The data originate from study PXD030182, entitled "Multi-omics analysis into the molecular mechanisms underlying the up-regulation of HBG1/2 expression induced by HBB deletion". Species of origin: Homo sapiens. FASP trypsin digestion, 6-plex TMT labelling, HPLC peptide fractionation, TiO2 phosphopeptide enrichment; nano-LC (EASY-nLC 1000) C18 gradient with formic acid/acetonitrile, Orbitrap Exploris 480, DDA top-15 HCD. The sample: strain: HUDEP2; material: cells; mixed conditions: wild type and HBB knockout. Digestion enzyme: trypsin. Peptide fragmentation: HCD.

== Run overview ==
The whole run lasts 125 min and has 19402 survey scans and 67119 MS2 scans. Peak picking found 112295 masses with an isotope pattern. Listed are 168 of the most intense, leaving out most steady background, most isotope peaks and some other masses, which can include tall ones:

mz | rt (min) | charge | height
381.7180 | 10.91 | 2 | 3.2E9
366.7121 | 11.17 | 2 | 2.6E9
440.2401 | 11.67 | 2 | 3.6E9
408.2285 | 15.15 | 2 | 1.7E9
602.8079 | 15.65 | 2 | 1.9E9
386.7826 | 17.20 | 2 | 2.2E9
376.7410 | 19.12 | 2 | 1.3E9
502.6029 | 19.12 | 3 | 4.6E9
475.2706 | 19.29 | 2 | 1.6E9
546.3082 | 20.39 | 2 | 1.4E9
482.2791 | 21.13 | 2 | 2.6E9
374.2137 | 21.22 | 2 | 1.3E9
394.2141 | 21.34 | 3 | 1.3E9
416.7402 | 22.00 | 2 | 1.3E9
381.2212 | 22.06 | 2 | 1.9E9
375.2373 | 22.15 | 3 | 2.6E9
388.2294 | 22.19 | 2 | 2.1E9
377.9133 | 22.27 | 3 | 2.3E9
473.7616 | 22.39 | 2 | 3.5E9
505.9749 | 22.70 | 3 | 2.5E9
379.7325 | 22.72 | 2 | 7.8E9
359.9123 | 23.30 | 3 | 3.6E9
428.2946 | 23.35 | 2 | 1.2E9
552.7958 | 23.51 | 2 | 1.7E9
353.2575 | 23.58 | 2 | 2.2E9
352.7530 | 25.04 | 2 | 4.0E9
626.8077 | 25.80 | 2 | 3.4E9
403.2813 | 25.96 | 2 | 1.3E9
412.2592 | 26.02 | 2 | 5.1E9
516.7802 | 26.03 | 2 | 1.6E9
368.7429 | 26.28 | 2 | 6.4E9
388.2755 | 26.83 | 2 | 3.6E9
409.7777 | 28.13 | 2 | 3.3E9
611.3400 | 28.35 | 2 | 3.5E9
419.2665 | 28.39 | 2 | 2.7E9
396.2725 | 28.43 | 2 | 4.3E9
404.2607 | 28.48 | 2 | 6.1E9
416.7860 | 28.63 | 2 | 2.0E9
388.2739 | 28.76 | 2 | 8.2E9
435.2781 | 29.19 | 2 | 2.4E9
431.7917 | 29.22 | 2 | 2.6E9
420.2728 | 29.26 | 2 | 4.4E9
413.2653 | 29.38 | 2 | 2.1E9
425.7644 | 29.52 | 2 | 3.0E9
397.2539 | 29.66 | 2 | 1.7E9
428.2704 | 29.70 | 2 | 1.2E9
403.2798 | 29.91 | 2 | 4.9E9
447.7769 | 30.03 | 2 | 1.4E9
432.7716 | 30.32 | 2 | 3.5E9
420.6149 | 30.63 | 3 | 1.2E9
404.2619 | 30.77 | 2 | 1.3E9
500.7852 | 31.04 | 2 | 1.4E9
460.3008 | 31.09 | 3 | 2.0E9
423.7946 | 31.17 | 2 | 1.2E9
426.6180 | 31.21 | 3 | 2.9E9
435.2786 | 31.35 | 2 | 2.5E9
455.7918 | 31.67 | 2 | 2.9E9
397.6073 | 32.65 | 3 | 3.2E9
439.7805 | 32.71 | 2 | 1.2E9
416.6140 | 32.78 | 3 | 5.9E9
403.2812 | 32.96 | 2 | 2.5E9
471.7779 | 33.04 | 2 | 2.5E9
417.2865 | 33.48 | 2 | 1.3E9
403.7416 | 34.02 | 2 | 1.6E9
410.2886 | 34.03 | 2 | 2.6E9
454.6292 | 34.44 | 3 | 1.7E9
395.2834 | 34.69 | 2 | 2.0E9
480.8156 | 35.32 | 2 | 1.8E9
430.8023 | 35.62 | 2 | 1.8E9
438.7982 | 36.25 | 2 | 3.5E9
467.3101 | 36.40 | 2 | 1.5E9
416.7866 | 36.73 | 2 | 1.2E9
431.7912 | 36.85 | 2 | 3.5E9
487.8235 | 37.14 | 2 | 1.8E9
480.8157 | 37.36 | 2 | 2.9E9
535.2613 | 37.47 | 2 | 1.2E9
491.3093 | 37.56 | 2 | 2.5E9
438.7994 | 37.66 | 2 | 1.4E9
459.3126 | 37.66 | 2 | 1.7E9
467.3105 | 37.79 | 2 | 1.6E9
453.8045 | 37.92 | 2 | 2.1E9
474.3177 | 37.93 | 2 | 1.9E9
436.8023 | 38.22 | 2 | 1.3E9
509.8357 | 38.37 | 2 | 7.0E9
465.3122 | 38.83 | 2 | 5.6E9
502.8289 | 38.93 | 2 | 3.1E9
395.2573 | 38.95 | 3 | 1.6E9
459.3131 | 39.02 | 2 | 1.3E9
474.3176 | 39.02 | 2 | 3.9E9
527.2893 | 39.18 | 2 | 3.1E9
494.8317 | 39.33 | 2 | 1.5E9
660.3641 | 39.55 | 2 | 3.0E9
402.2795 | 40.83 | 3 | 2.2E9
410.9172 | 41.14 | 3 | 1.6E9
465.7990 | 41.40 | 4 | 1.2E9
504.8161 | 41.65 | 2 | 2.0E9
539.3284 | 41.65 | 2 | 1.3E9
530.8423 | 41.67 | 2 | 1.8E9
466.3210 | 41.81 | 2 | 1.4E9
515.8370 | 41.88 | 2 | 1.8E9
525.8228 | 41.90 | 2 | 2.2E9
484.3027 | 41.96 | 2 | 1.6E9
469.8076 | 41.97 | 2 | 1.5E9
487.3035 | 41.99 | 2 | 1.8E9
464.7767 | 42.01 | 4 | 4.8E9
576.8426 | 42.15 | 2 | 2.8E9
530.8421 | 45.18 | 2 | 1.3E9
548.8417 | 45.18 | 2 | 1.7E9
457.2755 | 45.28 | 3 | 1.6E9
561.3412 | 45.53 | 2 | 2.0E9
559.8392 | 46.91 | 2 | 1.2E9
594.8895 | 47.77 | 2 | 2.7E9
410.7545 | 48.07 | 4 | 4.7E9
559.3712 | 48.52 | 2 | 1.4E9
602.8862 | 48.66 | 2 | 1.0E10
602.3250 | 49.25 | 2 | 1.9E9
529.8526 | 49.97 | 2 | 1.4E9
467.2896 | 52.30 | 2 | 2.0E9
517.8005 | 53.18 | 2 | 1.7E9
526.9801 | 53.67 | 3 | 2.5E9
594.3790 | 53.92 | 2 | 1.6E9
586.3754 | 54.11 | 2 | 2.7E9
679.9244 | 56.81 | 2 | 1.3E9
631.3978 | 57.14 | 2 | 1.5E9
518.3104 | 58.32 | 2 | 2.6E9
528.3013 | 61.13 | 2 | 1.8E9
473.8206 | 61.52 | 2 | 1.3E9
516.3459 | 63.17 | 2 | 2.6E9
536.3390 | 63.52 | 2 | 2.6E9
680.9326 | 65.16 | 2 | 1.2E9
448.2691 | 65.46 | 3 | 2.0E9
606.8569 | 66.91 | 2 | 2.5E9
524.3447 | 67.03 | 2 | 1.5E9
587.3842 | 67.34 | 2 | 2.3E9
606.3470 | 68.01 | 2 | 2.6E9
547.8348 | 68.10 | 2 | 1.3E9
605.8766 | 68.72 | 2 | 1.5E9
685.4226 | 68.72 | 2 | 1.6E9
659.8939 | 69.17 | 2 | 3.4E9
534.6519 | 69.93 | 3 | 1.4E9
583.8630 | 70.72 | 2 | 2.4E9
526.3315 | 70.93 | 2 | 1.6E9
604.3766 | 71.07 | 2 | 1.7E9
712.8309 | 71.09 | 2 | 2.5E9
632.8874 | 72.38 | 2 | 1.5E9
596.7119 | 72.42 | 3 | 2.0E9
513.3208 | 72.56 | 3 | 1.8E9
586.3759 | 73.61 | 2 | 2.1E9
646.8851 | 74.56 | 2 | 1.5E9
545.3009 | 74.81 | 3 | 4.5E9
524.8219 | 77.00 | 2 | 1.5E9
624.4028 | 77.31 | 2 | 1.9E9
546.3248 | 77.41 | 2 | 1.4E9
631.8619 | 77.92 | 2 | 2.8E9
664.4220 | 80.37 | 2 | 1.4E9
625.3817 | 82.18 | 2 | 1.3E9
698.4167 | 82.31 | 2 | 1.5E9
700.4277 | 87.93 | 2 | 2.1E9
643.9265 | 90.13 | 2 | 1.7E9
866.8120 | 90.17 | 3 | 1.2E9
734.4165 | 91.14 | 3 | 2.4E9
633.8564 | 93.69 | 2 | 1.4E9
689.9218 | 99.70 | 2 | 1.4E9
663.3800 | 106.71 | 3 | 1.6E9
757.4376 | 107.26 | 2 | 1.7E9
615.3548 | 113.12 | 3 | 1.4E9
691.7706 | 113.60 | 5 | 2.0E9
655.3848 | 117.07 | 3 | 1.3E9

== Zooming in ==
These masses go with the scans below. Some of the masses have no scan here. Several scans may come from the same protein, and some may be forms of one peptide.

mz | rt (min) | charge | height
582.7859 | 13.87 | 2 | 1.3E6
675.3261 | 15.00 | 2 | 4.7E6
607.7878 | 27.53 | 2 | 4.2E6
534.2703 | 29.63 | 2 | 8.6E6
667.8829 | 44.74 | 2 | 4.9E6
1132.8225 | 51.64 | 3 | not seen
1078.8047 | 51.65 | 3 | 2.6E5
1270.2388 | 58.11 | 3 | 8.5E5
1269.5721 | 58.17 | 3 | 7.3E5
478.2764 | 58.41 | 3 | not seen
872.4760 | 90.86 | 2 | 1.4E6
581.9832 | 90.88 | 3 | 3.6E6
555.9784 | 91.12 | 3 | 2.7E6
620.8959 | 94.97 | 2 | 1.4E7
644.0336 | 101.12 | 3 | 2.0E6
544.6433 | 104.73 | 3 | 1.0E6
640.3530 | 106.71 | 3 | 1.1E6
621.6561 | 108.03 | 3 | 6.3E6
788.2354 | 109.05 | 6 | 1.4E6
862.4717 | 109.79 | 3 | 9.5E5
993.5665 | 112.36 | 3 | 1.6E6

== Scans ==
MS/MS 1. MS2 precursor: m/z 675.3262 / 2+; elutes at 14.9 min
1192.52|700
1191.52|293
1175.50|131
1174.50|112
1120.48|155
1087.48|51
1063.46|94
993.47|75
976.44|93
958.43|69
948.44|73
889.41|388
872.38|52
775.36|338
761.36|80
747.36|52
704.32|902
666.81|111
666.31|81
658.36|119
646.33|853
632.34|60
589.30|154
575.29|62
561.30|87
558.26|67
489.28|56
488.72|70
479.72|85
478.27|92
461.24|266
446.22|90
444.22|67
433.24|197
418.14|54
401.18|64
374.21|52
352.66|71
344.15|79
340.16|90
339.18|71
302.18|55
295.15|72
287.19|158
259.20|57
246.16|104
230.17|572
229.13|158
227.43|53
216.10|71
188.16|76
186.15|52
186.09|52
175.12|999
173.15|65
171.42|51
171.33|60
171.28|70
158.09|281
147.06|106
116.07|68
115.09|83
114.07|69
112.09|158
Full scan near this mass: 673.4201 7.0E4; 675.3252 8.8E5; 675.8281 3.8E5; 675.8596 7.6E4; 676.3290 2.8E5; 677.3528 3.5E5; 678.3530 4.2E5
Potential peptides:
- [+229.1629]-GC[+71.0371]QDANSQAR [90%]
Source protein: Serine/threonine-protein kinase ATR (ATR, Q13535)
Assignments: 112.09 is imm. R-NH3; 158.09 is y1-NH3; 175.12 is y1; 186.09 is internal-AN; 216.10 is internal-SQ; 229.13 is y2-NH3; 230.17 is tag ion; 246.16 is y2; 259.20 is a1; 287.19 is b1; 374.21 is y3; 401.18 is internal-ANSQ; 418.14 is internal-C[+71.0371]QD; 433.24 is a2; 444.22 is y4-NH3; 461.24 is b2; 558.26 is y5-NH3; 561.30 is a3; 575.29 is y5; 589.30 is b3; 646.33 is y6; 666.31 is precursor-H2O++; 666.81 is precursor-NH3++; 704.32 is b4; 747.36 is a5; 761.36 is y7; 775.36 is b5; 872.38 is b6-NH3; 889.41 is b6; 948.44 is a7; 958.43 is b7-H2O; 976.44 is b7; 1063.46 is y9

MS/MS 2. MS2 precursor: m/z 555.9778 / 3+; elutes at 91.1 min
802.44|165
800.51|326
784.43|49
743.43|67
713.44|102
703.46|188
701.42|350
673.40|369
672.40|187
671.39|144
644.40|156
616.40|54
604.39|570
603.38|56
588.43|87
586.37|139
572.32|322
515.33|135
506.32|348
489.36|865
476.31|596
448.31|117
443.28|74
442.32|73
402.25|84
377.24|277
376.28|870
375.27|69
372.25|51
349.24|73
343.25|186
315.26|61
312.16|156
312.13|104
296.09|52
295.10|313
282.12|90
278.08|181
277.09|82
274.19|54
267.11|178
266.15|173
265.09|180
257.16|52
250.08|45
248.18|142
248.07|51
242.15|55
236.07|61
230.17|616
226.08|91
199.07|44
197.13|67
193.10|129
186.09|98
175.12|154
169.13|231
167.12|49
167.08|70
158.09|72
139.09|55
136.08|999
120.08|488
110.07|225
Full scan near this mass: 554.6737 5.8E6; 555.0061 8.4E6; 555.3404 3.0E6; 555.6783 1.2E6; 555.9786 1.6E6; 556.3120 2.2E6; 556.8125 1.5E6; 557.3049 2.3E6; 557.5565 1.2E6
Potential peptides:
- (+229.16)-FVPAGYESALQVR [99%]
Source protein: Serine/threonine-protein kinase ATR (ATR, Q13535)
Assignments: 120.08 is imm. F; 136.08 is imm. Y; 158.09 is y1-NH3; 175.12 is y1; 230.17 is tag ion; 257.16 is y2-NH3; 274.19 is y2; 349.24 is a1; 377.24 is b1; 402.25 is y3; 448.31 is a2; 476.31 is b2; 515.33 is y4; 586.37 is y5; 616.40 is a4; 644.40 is b4; 673.40 is y6; 701.42 is b5; 784.43 is y7-H2O; 802.44 is y7

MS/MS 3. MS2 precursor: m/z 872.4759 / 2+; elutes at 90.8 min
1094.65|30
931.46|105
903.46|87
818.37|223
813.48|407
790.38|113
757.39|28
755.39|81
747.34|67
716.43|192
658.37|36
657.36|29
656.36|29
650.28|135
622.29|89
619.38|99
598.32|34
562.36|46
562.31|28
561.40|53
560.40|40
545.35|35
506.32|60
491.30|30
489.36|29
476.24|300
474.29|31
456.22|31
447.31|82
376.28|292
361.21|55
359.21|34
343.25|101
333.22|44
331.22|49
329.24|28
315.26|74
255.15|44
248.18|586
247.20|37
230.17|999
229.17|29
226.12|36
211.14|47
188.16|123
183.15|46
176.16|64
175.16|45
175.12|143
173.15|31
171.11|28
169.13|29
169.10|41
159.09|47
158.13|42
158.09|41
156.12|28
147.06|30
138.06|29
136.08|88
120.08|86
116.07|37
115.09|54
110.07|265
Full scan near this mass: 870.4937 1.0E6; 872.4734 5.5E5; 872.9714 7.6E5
Potential peptides:
- [+229.1629]-MDC[+71.0371]PALPPGWK[+229.1629] [90%]
Source protein: Methyl-CpG-binding domain protein 2 (MBD2, Q9UBB5)
Assignments: 159.09 is imm. W; 230.17 is tag ion; 333.22 is a1; 361.21 is b1; 376.28 is y1; 476.24 is b2; 562.36 is y2; 619.38 is y3; 622.29 is a3; 650.28 is b3; 716.43 is y4; 747.34 is b4; 790.38 is a5; 813.48 is y5; 818.37 is b5; 903.46 is a6; 931.46 is b6; 1094.65 is y8

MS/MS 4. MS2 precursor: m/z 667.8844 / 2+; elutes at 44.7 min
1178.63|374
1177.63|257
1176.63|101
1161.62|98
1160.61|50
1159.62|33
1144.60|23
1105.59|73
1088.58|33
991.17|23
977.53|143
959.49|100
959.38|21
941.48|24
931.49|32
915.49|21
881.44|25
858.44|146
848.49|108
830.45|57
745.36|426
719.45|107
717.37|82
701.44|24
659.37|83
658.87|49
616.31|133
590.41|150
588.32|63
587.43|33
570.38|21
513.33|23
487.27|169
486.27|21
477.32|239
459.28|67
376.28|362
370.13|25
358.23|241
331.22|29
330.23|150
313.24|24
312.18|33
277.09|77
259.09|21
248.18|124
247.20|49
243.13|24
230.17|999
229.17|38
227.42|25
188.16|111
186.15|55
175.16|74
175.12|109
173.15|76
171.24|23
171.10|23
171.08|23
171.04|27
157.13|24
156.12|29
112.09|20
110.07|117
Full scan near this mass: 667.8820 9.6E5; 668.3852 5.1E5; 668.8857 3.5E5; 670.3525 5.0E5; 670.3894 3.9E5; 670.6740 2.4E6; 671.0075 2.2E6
Potential peptides:
- (+229.16)-QEEELTK(+229.16) [99%]
Source protein: UBX domain-containing protein 4 (UBXN4, Q92575)
Assignments: 230.17 is tag ion; 243.13 is internal-EL; 259.09 is internal-EE; 330.23 is a1; 358.23 is b1; 376.28 is y1; 459.28 is a2; 477.32 is y2; 487.27 is b2; 588.32 is a3; 590.41 is y3; 616.31 is b3; 658.87 is precursor-H2O++; 659.37 is precursor-NH3++; 701.44 is y4-H2O; 717.37 is a4; 719.45 is y4; 745.36 is b4; 830.45 is a5; 848.49 is y5; 858.44 is b5; 931.49 is a6; 941.48 is b6-H2O; 959.49 is b6; 977.53 is y6

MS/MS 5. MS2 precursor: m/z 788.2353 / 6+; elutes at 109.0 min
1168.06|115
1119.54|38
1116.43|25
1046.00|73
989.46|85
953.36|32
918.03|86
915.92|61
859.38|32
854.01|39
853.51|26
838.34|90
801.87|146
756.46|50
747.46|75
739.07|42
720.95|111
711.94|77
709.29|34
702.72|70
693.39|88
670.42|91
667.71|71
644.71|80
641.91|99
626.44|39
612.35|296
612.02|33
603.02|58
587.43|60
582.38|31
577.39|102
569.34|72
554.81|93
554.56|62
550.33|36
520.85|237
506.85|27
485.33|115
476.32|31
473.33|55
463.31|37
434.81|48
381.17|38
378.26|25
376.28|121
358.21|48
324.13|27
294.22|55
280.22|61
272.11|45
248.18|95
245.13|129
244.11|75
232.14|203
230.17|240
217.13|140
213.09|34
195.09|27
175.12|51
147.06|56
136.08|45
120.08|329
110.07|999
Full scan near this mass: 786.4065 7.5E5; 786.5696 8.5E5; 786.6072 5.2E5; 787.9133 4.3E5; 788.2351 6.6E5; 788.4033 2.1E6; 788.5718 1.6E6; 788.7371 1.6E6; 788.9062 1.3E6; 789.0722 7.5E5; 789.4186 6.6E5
Potential peptides:
- [+229.1629]-K[+229.1629]PALTAIEGTAHGEPC[+71.0371]HFPFLFLDK[+229.1629]EYDEC[+71.0371]TSDGR [90%]
Source protein: Protein sel-1 homolog 1 (SEL1L, Q9UBV2)
Assignments: 110.07 is imm. H; 120.08 is imm. F; 136.08 is imm. Y; 175.12 is y1; 195.09 is internal-HG; 217.13 is internal-FP-CO; 230.17 is tag ion; 232.14 is y2; 244.11 is internal-PC[+71.0371]-CO; 245.13 is internal-FP; 272.11 is internal-PC[+71.0371]; 294.22 is b1++; 324.13 is internal-HGE; 358.21 is internal-PFL; 378.26 is b3++; 434.81 is b4++; 476.32 is b5-H2O++; 485.33 is b5++; 520.85 is b6++; 550.33 is b12+++; 569.34 is b13+++; 577.39 is b7++; 587.43 is b1; 612.35 is b14+++; 641.91 is b8++; 644.71 is b15+++; 670.42 is b9++; 702.72 is b16+++; 709.29 is y6; 711.94 is b10-H2O++; 720.95 is b10++; 747.46 is b11-H2O++; 756.46 is b11++; 801.87 is y11++; 838.34 is y7; 853.51 is b13++; 854.01 is b13++ iso1; 859.38 is y12++; 915.92 is y13++; 918.03 is b14++; 953.36 is y8; 989.46 is y14++; 1046.00 is y15++; 1116.43 is y9; 1119.54 is y16++; 1168.06 is y17++

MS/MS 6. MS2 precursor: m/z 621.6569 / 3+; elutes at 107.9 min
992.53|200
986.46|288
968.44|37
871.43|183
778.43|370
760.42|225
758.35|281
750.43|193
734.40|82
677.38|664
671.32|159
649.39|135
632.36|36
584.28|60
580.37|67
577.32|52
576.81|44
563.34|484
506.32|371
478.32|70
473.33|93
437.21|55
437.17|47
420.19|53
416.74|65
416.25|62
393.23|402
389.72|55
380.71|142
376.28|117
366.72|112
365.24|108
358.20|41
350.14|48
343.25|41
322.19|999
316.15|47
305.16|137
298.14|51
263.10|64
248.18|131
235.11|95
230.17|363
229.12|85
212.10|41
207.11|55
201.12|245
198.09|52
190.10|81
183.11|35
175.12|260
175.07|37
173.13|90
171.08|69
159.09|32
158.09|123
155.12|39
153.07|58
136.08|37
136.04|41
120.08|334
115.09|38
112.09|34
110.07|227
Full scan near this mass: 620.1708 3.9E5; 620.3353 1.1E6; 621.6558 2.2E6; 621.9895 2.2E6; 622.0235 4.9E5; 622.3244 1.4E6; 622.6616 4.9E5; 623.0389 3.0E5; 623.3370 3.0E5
Potential peptides:
- (+229.16)-YLGNTVDLSSFDFR [99%]
Source protein: Methyl-CpG-binding domain protein 2 (MBD2, Q9UBB5)
Assignments: 112.09 is imm. R-NH3; 120.08 is imm. F; 136.08 is imm. Y; 158.09 is y1-NH3; 173.13 is internal-TV-CO; 175.07 is internal-SS; 175.12 is y1; 183.11 is internal-TV-H2O; 201.12 is internal-TV; 207.11 is internal-SF-CO; 229.12 is internal-DL; 230.17 is tag ion; 235.11 is internal-SF; 263.10 is internal-FD; 298.14 is internal-TVD-H2O; 305.16 is y2-NH3; 316.15 is internal-TVD; 322.19 is y2; 350.14 is internal-SFD; 365.24 is a1; 393.23 is b1; 420.19 is y3-NH3; 437.17 is internal-SSFD; 437.21 is y3; 478.32 is a2; 506.32 is b2; 563.34 is b3; 584.28 is y4; 649.39 is a4; 671.32 is y5; 677.38 is b4; 750.43 is a5; 758.35 is y6; 760.42 is b5-H2O; 778.43 is b5; 871.43 is y7; 968.44 is y8-H2O; 986.46 is y8; 992.53 is b7

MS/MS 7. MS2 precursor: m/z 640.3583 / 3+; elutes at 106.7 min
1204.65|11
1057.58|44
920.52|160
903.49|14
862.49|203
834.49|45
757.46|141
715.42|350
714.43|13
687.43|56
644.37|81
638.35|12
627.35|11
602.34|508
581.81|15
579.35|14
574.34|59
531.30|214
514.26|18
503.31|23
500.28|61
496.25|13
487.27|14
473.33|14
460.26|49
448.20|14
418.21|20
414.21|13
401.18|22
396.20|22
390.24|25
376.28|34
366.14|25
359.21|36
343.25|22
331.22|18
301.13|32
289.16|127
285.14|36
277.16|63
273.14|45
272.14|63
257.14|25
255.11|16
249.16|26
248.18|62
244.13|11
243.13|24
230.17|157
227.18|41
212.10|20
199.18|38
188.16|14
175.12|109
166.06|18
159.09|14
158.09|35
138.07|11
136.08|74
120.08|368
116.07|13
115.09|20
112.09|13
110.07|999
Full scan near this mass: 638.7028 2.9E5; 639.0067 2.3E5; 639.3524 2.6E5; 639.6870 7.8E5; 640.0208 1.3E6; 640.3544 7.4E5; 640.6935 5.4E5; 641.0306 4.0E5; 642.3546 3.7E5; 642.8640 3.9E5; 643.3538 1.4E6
Potential peptides:
- (+229.16)-ETAAIFHYLIIENR [99%]
Source protein: Serine/threonine-protein kinase ATR (ATR, Q13535)
Assignments: 110.07 is imm. H; 112.09 is imm. R-NH3; 120.08 is imm. F; 136.08 is imm. Y; 158.09 is y1-NH3; 175.12 is y1; 199.18 is internal-LI-CO; 227.18 is internal-LI; 230.17 is tag ion; 243.13 is internal-IE; 244.13 is internal-TAA; 249.16 is internal-YL-CO; 257.14 is y4-H2O++; 272.14 is y2-NH3; 273.14 is internal-HY-CO; 277.16 is internal-YL; 285.14 is internal-FH; 289.16 is y2; 301.13 is internal-HY; 331.22 is a1; 359.21 is b1; 390.24 is internal-YLI; 401.18 is y3-NH3; 414.21 is internal-HYL; 418.21 is y3; 448.20 is internal-FHY; 460.26 is b2; 500.28 is b7++; 503.31 is a3; 514.26 is y4-NH3; 531.30 is b3; 574.34 is a4; 581.81 is b8++; 602.34 is b4; 627.35 is y5-NH3; 638.35 is b9++; 644.37 is y5; 687.43 is a5; 715.42 is b5; 757.46 is y6; 834.49 is a6; 862.49 is b6; 903.49 is y7-NH3; 920.52 is y7; 1057.58 is y8; 1204.65 is y9

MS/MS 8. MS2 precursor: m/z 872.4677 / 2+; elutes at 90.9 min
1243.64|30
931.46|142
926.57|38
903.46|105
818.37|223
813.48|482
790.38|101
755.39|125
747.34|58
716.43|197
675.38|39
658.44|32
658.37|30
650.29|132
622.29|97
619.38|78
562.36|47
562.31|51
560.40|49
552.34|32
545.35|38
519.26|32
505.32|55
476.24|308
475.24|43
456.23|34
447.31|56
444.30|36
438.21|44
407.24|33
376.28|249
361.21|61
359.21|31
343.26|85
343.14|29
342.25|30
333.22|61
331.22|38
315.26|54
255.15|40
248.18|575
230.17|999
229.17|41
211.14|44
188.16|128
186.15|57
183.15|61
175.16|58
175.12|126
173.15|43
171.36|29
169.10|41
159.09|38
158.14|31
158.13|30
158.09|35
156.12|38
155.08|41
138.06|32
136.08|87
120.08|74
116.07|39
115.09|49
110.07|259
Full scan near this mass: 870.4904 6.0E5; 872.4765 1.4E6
Same precursor as scan 3 and at about the same time. The peaks in common include scan 3's b4, b5, b6, y1, y2, y3, y4 and y5.
Potential peptides:
- [+229.1629]-MDC[+71.0371]PALPPGWK[+229.1629] [90%]
Source protein: Methyl-CpG-binding domain protein 2 (MBD2, Q9UBB5)
Assignments: 159.09 is imm. W; 230.17 is tag ion; 333.22 is a1; 343.14 is internal-C[+71.0371]PA; 361.21 is b1; 376.28 is y1; 407.24 is y5++; 438.21 is internal-PPGW; 456.23 is internal-C[+71.0371]PAL; 476.24 is b2; 562.36 is y2; 619.38 is y3; 622.29 is a3; 650.29 is b3; 716.43 is y4; 747.34 is b4; 790.38 is a5; 813.48 is y5; 818.37 is b5; 903.46 is a6; 926.57 is y6; 931.46 is b6

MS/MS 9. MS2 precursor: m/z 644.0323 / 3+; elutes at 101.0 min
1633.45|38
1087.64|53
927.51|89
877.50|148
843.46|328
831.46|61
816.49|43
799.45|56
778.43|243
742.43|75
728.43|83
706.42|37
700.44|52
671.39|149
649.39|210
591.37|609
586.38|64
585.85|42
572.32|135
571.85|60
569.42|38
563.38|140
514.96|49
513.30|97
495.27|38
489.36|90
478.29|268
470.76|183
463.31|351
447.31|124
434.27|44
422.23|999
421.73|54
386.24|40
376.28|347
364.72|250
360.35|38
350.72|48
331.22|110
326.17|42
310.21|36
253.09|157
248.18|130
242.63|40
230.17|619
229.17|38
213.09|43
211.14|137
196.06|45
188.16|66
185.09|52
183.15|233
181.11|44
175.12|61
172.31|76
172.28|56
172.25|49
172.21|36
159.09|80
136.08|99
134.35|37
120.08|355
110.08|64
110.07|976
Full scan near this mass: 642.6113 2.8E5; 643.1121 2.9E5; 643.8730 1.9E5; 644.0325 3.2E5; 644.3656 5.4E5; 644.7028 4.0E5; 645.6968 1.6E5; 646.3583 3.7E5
Potential peptides:
- (+229.16)-TFLHDPLVEWSK(+229.16) [99%]
Source protein: Serine/threonine-protein kinase ATR (ATR, Q13535)
Assignments: 110.07 is imm. H; 120.08 is imm. F; 159.09 is imm. W; 183.15 is internal-PL-CO; 185.09 is internal-DP-CO; 211.14 is internal-PL; 213.09 is internal-DP; 230.17 is tag ion; 253.09 is internal-HD; 310.21 is internal-PLV; 326.17 is internal-DPL; 331.22 is b1; 364.72 is b4++; 376.28 is y1; 422.23 is b5++; 463.31 is y2; 470.76 is b6++; 478.29 is b2; 563.38 is a3; 591.37 is b3; 649.39 is y3; 700.44 is a4; 728.43 is b4; 778.43 is y4; 843.46 is b5; 877.50 is y5; 1087.64 is y7

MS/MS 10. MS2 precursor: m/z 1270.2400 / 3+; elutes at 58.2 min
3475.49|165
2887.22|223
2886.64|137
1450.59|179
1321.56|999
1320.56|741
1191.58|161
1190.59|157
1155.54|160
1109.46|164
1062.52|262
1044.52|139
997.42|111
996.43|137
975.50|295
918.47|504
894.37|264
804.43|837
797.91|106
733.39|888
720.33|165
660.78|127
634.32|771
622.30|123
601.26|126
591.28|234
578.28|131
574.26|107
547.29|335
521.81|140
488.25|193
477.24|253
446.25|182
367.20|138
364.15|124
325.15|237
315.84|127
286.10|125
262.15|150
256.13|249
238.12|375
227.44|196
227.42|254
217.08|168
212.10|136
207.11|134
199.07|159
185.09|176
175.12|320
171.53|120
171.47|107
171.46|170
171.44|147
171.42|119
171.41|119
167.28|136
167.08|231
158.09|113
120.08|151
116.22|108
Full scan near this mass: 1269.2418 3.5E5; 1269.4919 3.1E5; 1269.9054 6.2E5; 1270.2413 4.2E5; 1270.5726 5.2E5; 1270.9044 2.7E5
Potential peptides:
- [+229.1629]-SETSVANGSQSESSVSTPSASFEPNNTC[+71.0371]ENSQSR at M+3 [85%]
- something unlisted [15%]
Source protein: UBX domain-containing protein 4 (UBXN4, Q92575)
Assignments: 120.08 is imm. F; 158.09 is y1-NH3; 167.08 is internal-PS-H2O; 175.12 is y1; 185.09 is internal-PS; 199.07 is internal-SE-H2O; 212.10 is internal-PN; 217.08 is internal-SE; 238.12 is internal-PSA-H2O; 256.13 is internal-PSA; 262.15 is y2; 364.15 is internal-SFE; 446.25 is b2; 477.24 is y4; 547.29 is b3; 574.26 is y5-NH3; 591.28 is y5; 634.32 is b4; 660.78 is y11++; 720.33 is y6; 733.39 is b5; 804.43 is b6; 894.37 is y7; 918.47 is b7; 975.50 is b8; 1044.52 is b9-H2O; 1062.52 is b9; 1109.46 is y9; 1190.59 is b10; 1191.58 is b10 iso1; 1320.56 is y11; 1321.56 is y11 iso1

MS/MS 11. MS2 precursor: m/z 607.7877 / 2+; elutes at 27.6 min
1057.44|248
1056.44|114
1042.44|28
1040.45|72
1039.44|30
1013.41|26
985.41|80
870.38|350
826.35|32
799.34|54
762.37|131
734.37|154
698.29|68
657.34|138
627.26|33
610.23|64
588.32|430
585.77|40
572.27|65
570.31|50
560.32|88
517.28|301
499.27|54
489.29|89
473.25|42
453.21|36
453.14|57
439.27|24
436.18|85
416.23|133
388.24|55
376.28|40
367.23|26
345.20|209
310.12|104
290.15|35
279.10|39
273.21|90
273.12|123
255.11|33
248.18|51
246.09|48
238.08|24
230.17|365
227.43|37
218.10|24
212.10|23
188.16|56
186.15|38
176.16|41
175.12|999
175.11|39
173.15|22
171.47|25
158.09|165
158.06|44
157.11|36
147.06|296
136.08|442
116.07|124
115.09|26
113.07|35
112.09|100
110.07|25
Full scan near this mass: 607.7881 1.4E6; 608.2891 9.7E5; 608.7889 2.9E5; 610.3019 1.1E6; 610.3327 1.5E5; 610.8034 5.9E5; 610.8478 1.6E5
Potential peptides:
- [+229.1629]-DATAC[+71.0371]YDR [90%]
Source protein: Serine/threonine-protein kinase ATR (ATR, Q13535)
Assignments: 112.09 is imm. R-NH3; 136.08 is imm. Y; 157.11 is y1-H2O; 158.09 is y1-NH3; 175.12 is y1; 218.10 is internal-AC[+71.0371]-CO; 230.17 is tag ion; 246.09 is internal-AC[+71.0371]; 273.12 is y2-NH3; 279.10 is internal-YD; 290.15 is y2; 345.20 is b1; 388.24 is a2; 416.23 is b2; 436.18 is y3-NH3; 453.14 is internal-C[+71.0371]YD; 453.21 is y3; 489.29 is a3; 499.27 is b3-H2O; 517.28 is b3; 560.32 is a4; 570.31 is b4-H2O; 588.32 is b4; 610.23 is y4-NH3; 627.26 is y4; 698.29 is y5; 734.37 is a5; 762.37 is b5; 799.34 is y6; 870.38 is y7

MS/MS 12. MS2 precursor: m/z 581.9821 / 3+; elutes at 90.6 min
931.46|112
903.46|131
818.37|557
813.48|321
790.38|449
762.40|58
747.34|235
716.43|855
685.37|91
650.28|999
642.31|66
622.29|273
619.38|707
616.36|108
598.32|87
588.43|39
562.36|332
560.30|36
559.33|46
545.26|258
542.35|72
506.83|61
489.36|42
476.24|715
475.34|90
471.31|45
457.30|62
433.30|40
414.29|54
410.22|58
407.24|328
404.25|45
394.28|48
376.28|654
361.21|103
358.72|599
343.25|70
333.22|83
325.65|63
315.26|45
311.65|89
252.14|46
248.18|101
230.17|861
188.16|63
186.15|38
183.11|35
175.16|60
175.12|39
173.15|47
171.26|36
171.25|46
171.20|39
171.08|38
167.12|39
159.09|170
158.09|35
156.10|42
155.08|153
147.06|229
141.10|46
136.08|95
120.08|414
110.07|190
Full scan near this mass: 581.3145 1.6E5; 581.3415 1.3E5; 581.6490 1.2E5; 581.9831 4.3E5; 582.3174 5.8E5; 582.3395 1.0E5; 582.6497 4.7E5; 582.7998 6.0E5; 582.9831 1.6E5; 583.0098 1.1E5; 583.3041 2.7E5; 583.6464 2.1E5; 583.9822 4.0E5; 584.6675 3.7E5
Same neutral mass as scan 8, in a different charge state and at about the same time. The peaks in common include that scan's b5, b6, y1, y2, y3, y4, y5 and y5++.
Potential peptides:
- [+229.1629]-MDC[+71.0371]PALPPGWK[+229.1629] [90%]
Source protein: Methyl-CpG-binding domain protein 2 (MBD2, Q9UBB5)
Assignments: 155.08 is internal-PG; 159.09 is imm. W; 230.17 is tag ion; 252.14 is internal-PPG; 333.22 is a1; 358.72 is y4++; 361.21 is b1; 376.28 is y1; 407.24 is y5++; 476.24 is b2; 562.36 is y2; 619.38 is y3; 622.29 is a3; 650.28 is b3; 716.43 is y4; 747.34 is b4; 790.38 is a5; 813.48 is y5; 818.37 is b5; 903.46 is a6; 931.46 is b6

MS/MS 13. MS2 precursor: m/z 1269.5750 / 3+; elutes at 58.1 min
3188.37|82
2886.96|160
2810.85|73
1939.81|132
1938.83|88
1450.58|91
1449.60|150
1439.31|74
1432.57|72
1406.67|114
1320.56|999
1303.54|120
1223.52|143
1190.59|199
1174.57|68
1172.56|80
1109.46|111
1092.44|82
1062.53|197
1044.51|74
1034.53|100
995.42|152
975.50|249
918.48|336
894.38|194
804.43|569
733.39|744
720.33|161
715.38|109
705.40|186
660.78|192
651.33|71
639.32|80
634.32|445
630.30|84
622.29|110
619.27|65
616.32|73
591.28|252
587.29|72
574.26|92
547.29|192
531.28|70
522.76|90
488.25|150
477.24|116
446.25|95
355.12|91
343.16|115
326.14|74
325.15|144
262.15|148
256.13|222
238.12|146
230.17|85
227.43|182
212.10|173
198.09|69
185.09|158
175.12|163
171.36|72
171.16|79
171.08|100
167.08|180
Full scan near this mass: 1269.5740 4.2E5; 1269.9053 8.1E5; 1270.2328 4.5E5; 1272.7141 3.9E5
Potential peptides:
- [+229.1629]-SETSVANGSQSESSVSTPSASFEPNNTC[+71.0371]ENSQSR at M+1 [90%]
Source protein: UBX domain-containing protein 4 (UBXN4, Q92575)
Assignments: 167.08 is internal-PS-H2O; 175.12 is y1; 185.09 is internal-PS; 212.10 is internal-PN; 230.17 is tag ion; 238.12 is internal-PSA-H2O; 256.13 is internal-PSA; 262.15 is y2; 326.14 is internal-PNN; 343.16 is internal-PSAS; 446.25 is b2; 477.24 is y4; 547.29 is b3; 574.26 is y5-NH3; 591.28 is y5; 616.32 is b4-H2O; 619.27 is internal-PSASFE; 634.32 is b4; 660.78 is y11++; 705.40 is a5; 715.38 is b5-H2O; 720.33 is y6; 733.39 is b5; 804.43 is b6; 894.38 is y7; 918.48 is b7; 975.50 is b8; 995.42 is y8; 1034.53 is a9; 1044.51 is b9-H2O; 1062.53 is b9; 1092.44 is y9-NH3; 1109.46 is y9; 1190.59 is b10; 1223.52 is y10; 1303.54 is y11-NH3; 1320.56 is y11; 1406.67 is b12; 1432.57 is y12-NH3; 1449.60 is y12; 1938.83 is y17

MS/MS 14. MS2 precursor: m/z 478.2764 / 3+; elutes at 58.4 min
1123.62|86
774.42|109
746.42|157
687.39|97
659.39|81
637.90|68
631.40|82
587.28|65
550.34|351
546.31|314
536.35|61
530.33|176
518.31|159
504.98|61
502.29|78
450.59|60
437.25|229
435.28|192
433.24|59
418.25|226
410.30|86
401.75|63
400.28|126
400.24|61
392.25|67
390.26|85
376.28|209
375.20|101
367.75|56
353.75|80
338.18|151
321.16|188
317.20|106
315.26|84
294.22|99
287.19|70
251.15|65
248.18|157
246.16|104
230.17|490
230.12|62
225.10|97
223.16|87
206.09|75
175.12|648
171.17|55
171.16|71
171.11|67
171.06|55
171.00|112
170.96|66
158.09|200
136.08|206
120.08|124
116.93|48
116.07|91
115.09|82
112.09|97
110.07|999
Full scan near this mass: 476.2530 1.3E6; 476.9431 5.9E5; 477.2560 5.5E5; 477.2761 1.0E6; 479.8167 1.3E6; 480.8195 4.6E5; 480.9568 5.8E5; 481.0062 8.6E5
Potential peptides:
- (+229.16)-STQLSHLVYR [99%]
Source protein: Spermatogenesis-associated protein 2 (SPATA2, Q9UM82)
Assignments: 110.07 is imm. H; 112.09 is imm. R-NH3; 136.08 is imm. Y; 158.09 is y1-NH3; 175.12 is y1; 223.16 is internal-HL-CO; 225.10 is internal-SH; 230.12 is internal-TQ; 230.17 is tag ion; 251.15 is internal-HL; 317.20 is b1; 321.16 is y2-NH3; 338.18 is y2; 390.26 is a2; 400.24 is b2-H2O; 418.25 is b2; 433.24 is b6-H2O++; 437.25 is y3; 518.31 is a3; 546.31 is b3; 550.34 is y4; 631.40 is a4; 659.39 is b4; 687.39 is y5; 746.42 is b5; 774.42 is y6

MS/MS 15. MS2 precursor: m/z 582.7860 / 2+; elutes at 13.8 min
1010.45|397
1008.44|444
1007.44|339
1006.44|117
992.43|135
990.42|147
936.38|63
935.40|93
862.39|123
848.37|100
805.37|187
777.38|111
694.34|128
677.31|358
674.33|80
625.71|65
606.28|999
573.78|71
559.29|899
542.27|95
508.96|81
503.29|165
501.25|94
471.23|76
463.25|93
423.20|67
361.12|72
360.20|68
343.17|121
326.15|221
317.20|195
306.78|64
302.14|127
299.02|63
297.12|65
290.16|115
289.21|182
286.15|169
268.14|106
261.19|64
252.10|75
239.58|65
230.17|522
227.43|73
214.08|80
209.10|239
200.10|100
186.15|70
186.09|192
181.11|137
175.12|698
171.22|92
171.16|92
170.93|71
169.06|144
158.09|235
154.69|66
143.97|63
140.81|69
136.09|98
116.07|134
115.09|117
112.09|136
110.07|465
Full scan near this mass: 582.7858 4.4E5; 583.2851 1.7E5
Potential peptides:
- [+229.1629]-SC[+71.0371]DAQGQR [90%]
Source protein: Calpain-7 (CAPN7, Q9Y6W3)
Assignments: 112.09 is imm. R-NH3; 158.09 is y1-NH3; 175.12 is y1; 186.09 is internal-QG; 200.10 is internal-AQ; 230.17 is tag ion; 286.15 is y2-NH3; 289.21 is a1; 317.20 is b1; 343.17 is y3-NH3; 360.20 is y3; 361.12 is internal-C[+71.0371]DA; 463.25 is a2; 471.23 is y4-NH3; 542.27 is y5-NH3; 559.29 is y5; 573.78 is precursor-H2O++; 606.28 is b3; 674.33 is y6; 677.31 is b4; 777.38 is a5; 805.37 is b5; 848.37 is y7; 862.39 is b6

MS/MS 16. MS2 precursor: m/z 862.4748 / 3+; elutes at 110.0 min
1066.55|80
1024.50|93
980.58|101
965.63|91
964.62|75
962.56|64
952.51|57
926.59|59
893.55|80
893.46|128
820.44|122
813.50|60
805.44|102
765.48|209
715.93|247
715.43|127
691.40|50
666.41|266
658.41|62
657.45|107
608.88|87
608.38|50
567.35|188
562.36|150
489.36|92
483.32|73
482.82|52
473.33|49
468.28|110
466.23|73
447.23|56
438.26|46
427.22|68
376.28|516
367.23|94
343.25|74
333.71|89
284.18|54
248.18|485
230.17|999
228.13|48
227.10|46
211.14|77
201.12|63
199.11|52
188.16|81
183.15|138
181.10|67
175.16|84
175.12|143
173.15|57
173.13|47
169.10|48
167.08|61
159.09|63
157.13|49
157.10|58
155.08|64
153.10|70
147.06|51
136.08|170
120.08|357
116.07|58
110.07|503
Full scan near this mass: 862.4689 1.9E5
Potential peptides:
- (+229.16)-HTVVVQSPLTDLNFNEWK(+229.16) [99%]
Source protein: Rho GTPase-activating protein 23 (ARHGAP23, Q9P227)
Assignments: 110.07 is imm. H; 120.08 is imm. F; 159.09 is imm. W; 230.17 is tag ion; 284.18 is b3++; 333.71 is b4++; 367.23 is b1; 376.28 is y1; 427.22 is internal-PLTD; 468.28 is b2; 562.36 is y2; 567.35 is b3; 666.41 is b4; 691.40 is y3; 765.48 is b5; 805.44 is y4; 893.55 is b6; 952.51 is y5; 962.56 is b7-H2O; 980.58 is b7; 1066.55 is y6

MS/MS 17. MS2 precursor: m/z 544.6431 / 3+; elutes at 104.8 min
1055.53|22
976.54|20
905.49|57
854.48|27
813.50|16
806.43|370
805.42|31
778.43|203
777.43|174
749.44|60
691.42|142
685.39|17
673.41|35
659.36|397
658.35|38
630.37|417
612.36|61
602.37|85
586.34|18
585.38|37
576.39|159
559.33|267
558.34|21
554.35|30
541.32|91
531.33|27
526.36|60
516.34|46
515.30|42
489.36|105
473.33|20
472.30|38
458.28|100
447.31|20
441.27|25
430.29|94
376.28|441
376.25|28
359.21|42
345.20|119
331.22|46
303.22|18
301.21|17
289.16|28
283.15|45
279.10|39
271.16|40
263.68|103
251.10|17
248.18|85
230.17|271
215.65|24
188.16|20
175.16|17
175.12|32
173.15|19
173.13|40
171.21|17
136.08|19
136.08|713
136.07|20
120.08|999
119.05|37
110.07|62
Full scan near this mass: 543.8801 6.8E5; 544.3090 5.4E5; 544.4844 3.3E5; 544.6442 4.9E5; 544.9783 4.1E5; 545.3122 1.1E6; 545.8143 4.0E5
Potential peptides:
- (+229.16)-DITAFYDSLK(+229.16) at M+1 [99%]
Source protein: Serine/threonine-protein kinase ATR (ATR, Q13535)
Assignments: 120.08 is imm. F; 136.08 is imm. Y; 230.17 is tag ion; 251.10 is internal-YD-CO; 279.10 is internal-YD; 345.20 is b1; 376.28 is y1; 430.29 is a2; 458.28 is b2; 489.36 is y2; 531.33 is a3; 541.32 is b3-H2O; 559.33 is b3; 576.39 is y3; 602.37 is a4; 612.36 is b4-H2O; 630.37 is b4; 673.41 is y4-H2O; 691.42 is y4; 749.44 is a5; 777.43 is b5; 778.43 is b5 iso1; 854.48 is y5; 1055.53 is b7

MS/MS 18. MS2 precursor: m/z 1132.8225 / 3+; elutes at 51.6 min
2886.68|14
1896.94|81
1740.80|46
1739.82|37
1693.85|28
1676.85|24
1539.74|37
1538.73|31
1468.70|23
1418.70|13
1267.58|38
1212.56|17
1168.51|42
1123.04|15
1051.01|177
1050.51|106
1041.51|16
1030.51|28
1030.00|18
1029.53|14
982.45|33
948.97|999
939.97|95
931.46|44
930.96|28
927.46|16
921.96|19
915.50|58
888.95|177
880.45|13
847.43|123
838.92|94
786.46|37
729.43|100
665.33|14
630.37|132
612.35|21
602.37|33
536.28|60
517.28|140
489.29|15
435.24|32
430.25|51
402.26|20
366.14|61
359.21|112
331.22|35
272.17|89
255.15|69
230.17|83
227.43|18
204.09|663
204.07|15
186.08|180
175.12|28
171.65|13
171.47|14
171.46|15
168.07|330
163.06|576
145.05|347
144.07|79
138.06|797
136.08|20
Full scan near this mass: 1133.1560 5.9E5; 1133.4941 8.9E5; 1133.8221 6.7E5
Potential peptides:
- (+229.16)-EASIVGEN(+1702.58)ETYPR [90%]
Source protein: Protein sel-1 homolog 1 (SEL1L, Q9UBV2)
Assignments: 136.08 is imm. Y; 138.06 is oxonium HexNAc fragment; 144.07 is oxonium HexNAc fragment; 168.07 is oxonium HexNAc-2H2O; 175.12 is y1; 186.08 is oxonium HexNAc-H2O; 204.09 is oxonium HexNAc; 230.17 is tag ion; 255.15 is y2-NH3; 272.17 is y2; 331.22 is a1; 359.21 is b1; 366.14 is oxonium HexHexNAc; 402.26 is a2; 430.25 is b2; 435.24 is y3; 489.29 is a3; 517.28 is b3; 536.28 is y4; 602.37 is a4; 612.35 is b4-H2O; 630.37 is b4; 665.33 is y5; 729.43 is b5; 786.46 is b6; 847.43 is Y0++; 915.50 is b7; 948.97 is Y1++; 1029.53 is b8; 1050.51 is Y2++; 1051.01 is Y2++ iso1; 1212.56 is Y4++; 1693.85 is Y0; 1896.94 is Y1

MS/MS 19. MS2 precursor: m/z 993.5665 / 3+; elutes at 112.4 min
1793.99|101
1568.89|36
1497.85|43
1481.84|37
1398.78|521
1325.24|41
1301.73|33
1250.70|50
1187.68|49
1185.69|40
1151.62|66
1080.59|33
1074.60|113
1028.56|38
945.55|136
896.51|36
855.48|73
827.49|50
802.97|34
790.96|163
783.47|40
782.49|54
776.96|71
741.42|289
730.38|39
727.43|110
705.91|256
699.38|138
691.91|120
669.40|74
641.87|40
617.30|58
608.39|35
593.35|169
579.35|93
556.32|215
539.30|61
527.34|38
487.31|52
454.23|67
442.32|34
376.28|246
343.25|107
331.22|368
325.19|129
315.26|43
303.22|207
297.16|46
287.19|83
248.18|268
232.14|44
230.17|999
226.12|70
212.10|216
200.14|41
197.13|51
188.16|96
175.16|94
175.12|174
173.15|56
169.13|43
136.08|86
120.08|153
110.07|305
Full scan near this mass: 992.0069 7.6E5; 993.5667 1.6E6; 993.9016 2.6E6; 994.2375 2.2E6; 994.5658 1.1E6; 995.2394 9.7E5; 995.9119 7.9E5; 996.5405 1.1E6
Potential peptides:
- (+229.16)-TPVGDK(+229.16)EPQAVPNIEYLLPNIGR [99%]
Source protein: Rho GTPase-activating protein 23 (ARHGAP23, Q9P227)
Assignments: 136.08 is imm. Y; 169.13 is internal-PV-CO; 175.12 is y1; 197.13 is internal-PV; 212.10 is internal-PN; 226.12 is internal-PQ; 230.17 is tag ion; 232.14 is y2; 297.16 is internal-PQA; 303.22 is a1; 325.19 is internal-PNI; 331.22 is b1; 454.23 is internal-PNIE; 487.31 is internal-K(+229.16)E; 527.34 is b3; 539.30 is y5-NH3; 556.32 is y5; 593.35 is b7++; 617.30 is internal-PNIEY; 641.87 is b8++; 669.40 is y6; 699.38 is b5; 705.91 is b9++; 730.38 is internal-PNIEYL; 741.42 is b10++; 782.49 is y7; 790.96 is b11++; 855.48 is internal-PVGDK(+229.16)E; 896.51 is b13++; 945.55 is y8; 1074.60 is y9; 1185.69 is b7; 1187.68 is y10; 1301.73 is y11; 1398.78 is y12; 1481.84 is b10; 1497.85 is y13; 1568.89 is y14; 1793.99 is y16

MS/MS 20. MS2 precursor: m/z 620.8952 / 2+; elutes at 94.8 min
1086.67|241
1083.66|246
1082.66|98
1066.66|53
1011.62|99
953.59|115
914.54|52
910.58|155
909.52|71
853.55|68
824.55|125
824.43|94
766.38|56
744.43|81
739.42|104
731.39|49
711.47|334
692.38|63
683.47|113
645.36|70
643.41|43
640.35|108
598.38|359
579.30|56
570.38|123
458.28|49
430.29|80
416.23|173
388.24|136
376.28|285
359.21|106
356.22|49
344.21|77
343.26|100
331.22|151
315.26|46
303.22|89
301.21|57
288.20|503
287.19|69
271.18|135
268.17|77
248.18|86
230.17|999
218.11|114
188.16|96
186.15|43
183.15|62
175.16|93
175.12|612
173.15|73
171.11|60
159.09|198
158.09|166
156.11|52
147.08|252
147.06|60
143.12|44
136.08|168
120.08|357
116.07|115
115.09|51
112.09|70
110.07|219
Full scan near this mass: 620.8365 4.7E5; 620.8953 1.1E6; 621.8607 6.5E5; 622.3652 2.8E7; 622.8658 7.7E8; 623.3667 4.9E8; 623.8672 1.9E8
Potential peptides:
- (+229.16)-TGPLLIELR [99%]
Source protein: Calpain-7 (CAPN7, Q9Y6W3)
Assignments: 112.09 is imm. R-NH3; 158.09 is y1-NH3; 175.12 is y1; 230.17 is tag ion; 268.17 is internal-GPL; 271.18 is y2-NH3; 288.20 is y2; 303.22 is a1; 331.22 is b1; 356.22 is internal-LIE; 388.24 is b2; 570.38 is a4; 598.38 is b4; 643.41 is y5; 683.47 is a5; 711.47 is b5; 824.55 is b6; 853.55 is y7; 910.58 is y8; 953.59 is b7

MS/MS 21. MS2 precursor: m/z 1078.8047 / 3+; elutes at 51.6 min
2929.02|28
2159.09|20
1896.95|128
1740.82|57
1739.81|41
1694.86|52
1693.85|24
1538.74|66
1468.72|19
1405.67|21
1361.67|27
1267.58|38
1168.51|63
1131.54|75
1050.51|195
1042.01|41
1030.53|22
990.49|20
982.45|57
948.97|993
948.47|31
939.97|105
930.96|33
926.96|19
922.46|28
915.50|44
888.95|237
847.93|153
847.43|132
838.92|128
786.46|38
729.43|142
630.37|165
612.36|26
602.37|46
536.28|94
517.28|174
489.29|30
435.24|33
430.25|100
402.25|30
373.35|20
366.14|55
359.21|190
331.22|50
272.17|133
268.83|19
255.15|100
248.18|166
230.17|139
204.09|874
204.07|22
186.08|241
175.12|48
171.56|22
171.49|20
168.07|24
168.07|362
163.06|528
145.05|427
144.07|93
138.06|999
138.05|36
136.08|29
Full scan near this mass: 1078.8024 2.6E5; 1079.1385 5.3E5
Potential peptides:
- (+229.16)-EASIVGEN(+1540.53)ETYPR [90%]
Source protein: Protein sel-1 homolog 1 (SEL1L, Q9UBV2)
Assignments: 136.08 is imm. Y; 138.06 is oxonium HexNAc fragment; 144.07 is oxonium HexNAc fragment; 168.07 is oxonium HexNAc-2H2O; 175.12 is y1; 186.08 is oxonium HexNAc-H2O; 204.09 is oxonium HexNAc; 230.17 is tag ion; 255.15 is y2-NH3; 272.17 is y2; 331.22 is a1; 359.21 is b1; 366.14 is oxonium HexHexNAc; 402.25 is a2; 430.25 is b2; 435.24 is y3; 489.29 is a3; 517.28 is b3; 536.28 is y4; 602.37 is a4; 612.36 is b4-H2O; 630.37 is b4; 729.43 is b5; 786.46 is b6; 847.43 is Y0++; 847.93 is Y0++ iso1; 915.50 is b7; 948.97 is Y1++; 1050.51 is Y2++; 1131.54 is Y3++; 1405.67 is b11-NH3; 1693.85 is Y0; 1896.95 is Y1

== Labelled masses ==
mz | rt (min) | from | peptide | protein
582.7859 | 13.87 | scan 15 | [+229.1629]-SC[+71.0371]DAQGQR | CAPN7
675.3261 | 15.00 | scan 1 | [+229.1629]-GC[+71.0371]QDANSQAR | ATR
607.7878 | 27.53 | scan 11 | [+229.1629]-DATAC[+71.0371]YDR | ATR
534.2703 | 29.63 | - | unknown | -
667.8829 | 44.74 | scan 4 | (+229.16)-QEEELTK(+229.16) | UBXN4
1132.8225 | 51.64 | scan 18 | (+229.16)-EASIVGEN(+1702.58)ETYPR | SEL1L
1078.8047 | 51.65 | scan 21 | (+229.16)-EASIVGEN(+1540.53)ETYPR | SEL1L
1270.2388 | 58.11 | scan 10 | [+229.1629]-SETSVANGSQSESSVSTPSASFEPNNTC[+71.0371]ENSQSR at M+3 | UBXN4
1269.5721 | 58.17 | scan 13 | [+229.1629]-SETSVANGSQSESSVSTPSASFEPNNTC[+71.0371]ENSQSR at M+1 | UBXN4
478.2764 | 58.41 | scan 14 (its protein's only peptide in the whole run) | (+229.16)-STQLSHLVYR | SPATA2 (rests on one peptide)
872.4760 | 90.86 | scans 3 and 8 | [+229.1629]-MDC[+71.0371]PALPPGWK[+229.1629] | MBD2
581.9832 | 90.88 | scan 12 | [+229.1629]-MDC[+71.0371]PALPPGWK[+229.1629] | MBD2
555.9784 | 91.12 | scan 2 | (+229.16)-FVPAGYESALQVR | ATR
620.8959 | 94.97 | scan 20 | (+229.16)-TGPLLIELR | CAPN7
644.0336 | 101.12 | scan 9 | (+229.16)-TFLHDPLVEWSK(+229.16) | ATR
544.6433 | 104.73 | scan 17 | (+229.16)-DITAFYDSLK(+229.16) at M+1 | ATR
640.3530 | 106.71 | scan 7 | (+229.16)-ETAAIFHYLIIENR | ATR
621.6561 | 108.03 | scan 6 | (+229.16)-YLGNTVDLSSFDFR | MBD2
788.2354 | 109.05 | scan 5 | [+229.1629]-K[+229.1629]PALTAIEGTAHGEPC[+71.0371]HFPFLFLDK[+229.1629]EYDEC[+71.0371]TSDGR | SEL1L
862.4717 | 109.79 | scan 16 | (+229.16)-HTVVVQSPLTDLNFNEWK(+229.16) | ARHGAP23
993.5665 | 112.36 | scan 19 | (+229.16)-TPVGDK(+229.16)EPQAVPNIEYLLPNIGR | ARHGAP23

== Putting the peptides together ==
- Scans 1, 2, 7, 9, 11 and 17: 6 peptides of Serine/threonine-protein kinase ATR (ATR, Q13535). These scans cover residues 356-368, 1229-1242, 1342-1351, 1717-1724, 1815-1824 and 2556-2567 of its 2644 residues.
- Scans 3, 6, 8 and 12: 2 peptides of Methyl-CpG-binding domain protein 2 (MBD2, Q9UBB5). These scans cover residues 150-160 and 196-209 of its 411 residues.
- Scans 4, 10 and 13: 2 peptides of UBX domain-containing protein 4 (UBXN4, Q92575). These scans cover residues 117-150 and 242-248 of its 508 residues.
- Scans 5, 18 and 21: 2 peptides of Protein sel-1 homolog 1 (SEL1L, Q9UBV2). These scans cover residues 112-146 and 601-613 of its 794 residues.
- Scans 15 and 20: 2 peptides of Calpain-7 (CAPN7, Q9Y6W3). These scans cover residues 196-203 and 724-732 of its 813 residues.
- Scans 16 and 19: 2 peptides of Rho GTPase-activating protein 23 (ARHGAP23, Q9P227). These scans cover residues 1107-1129 and 1406-1423 of its 1491 residues.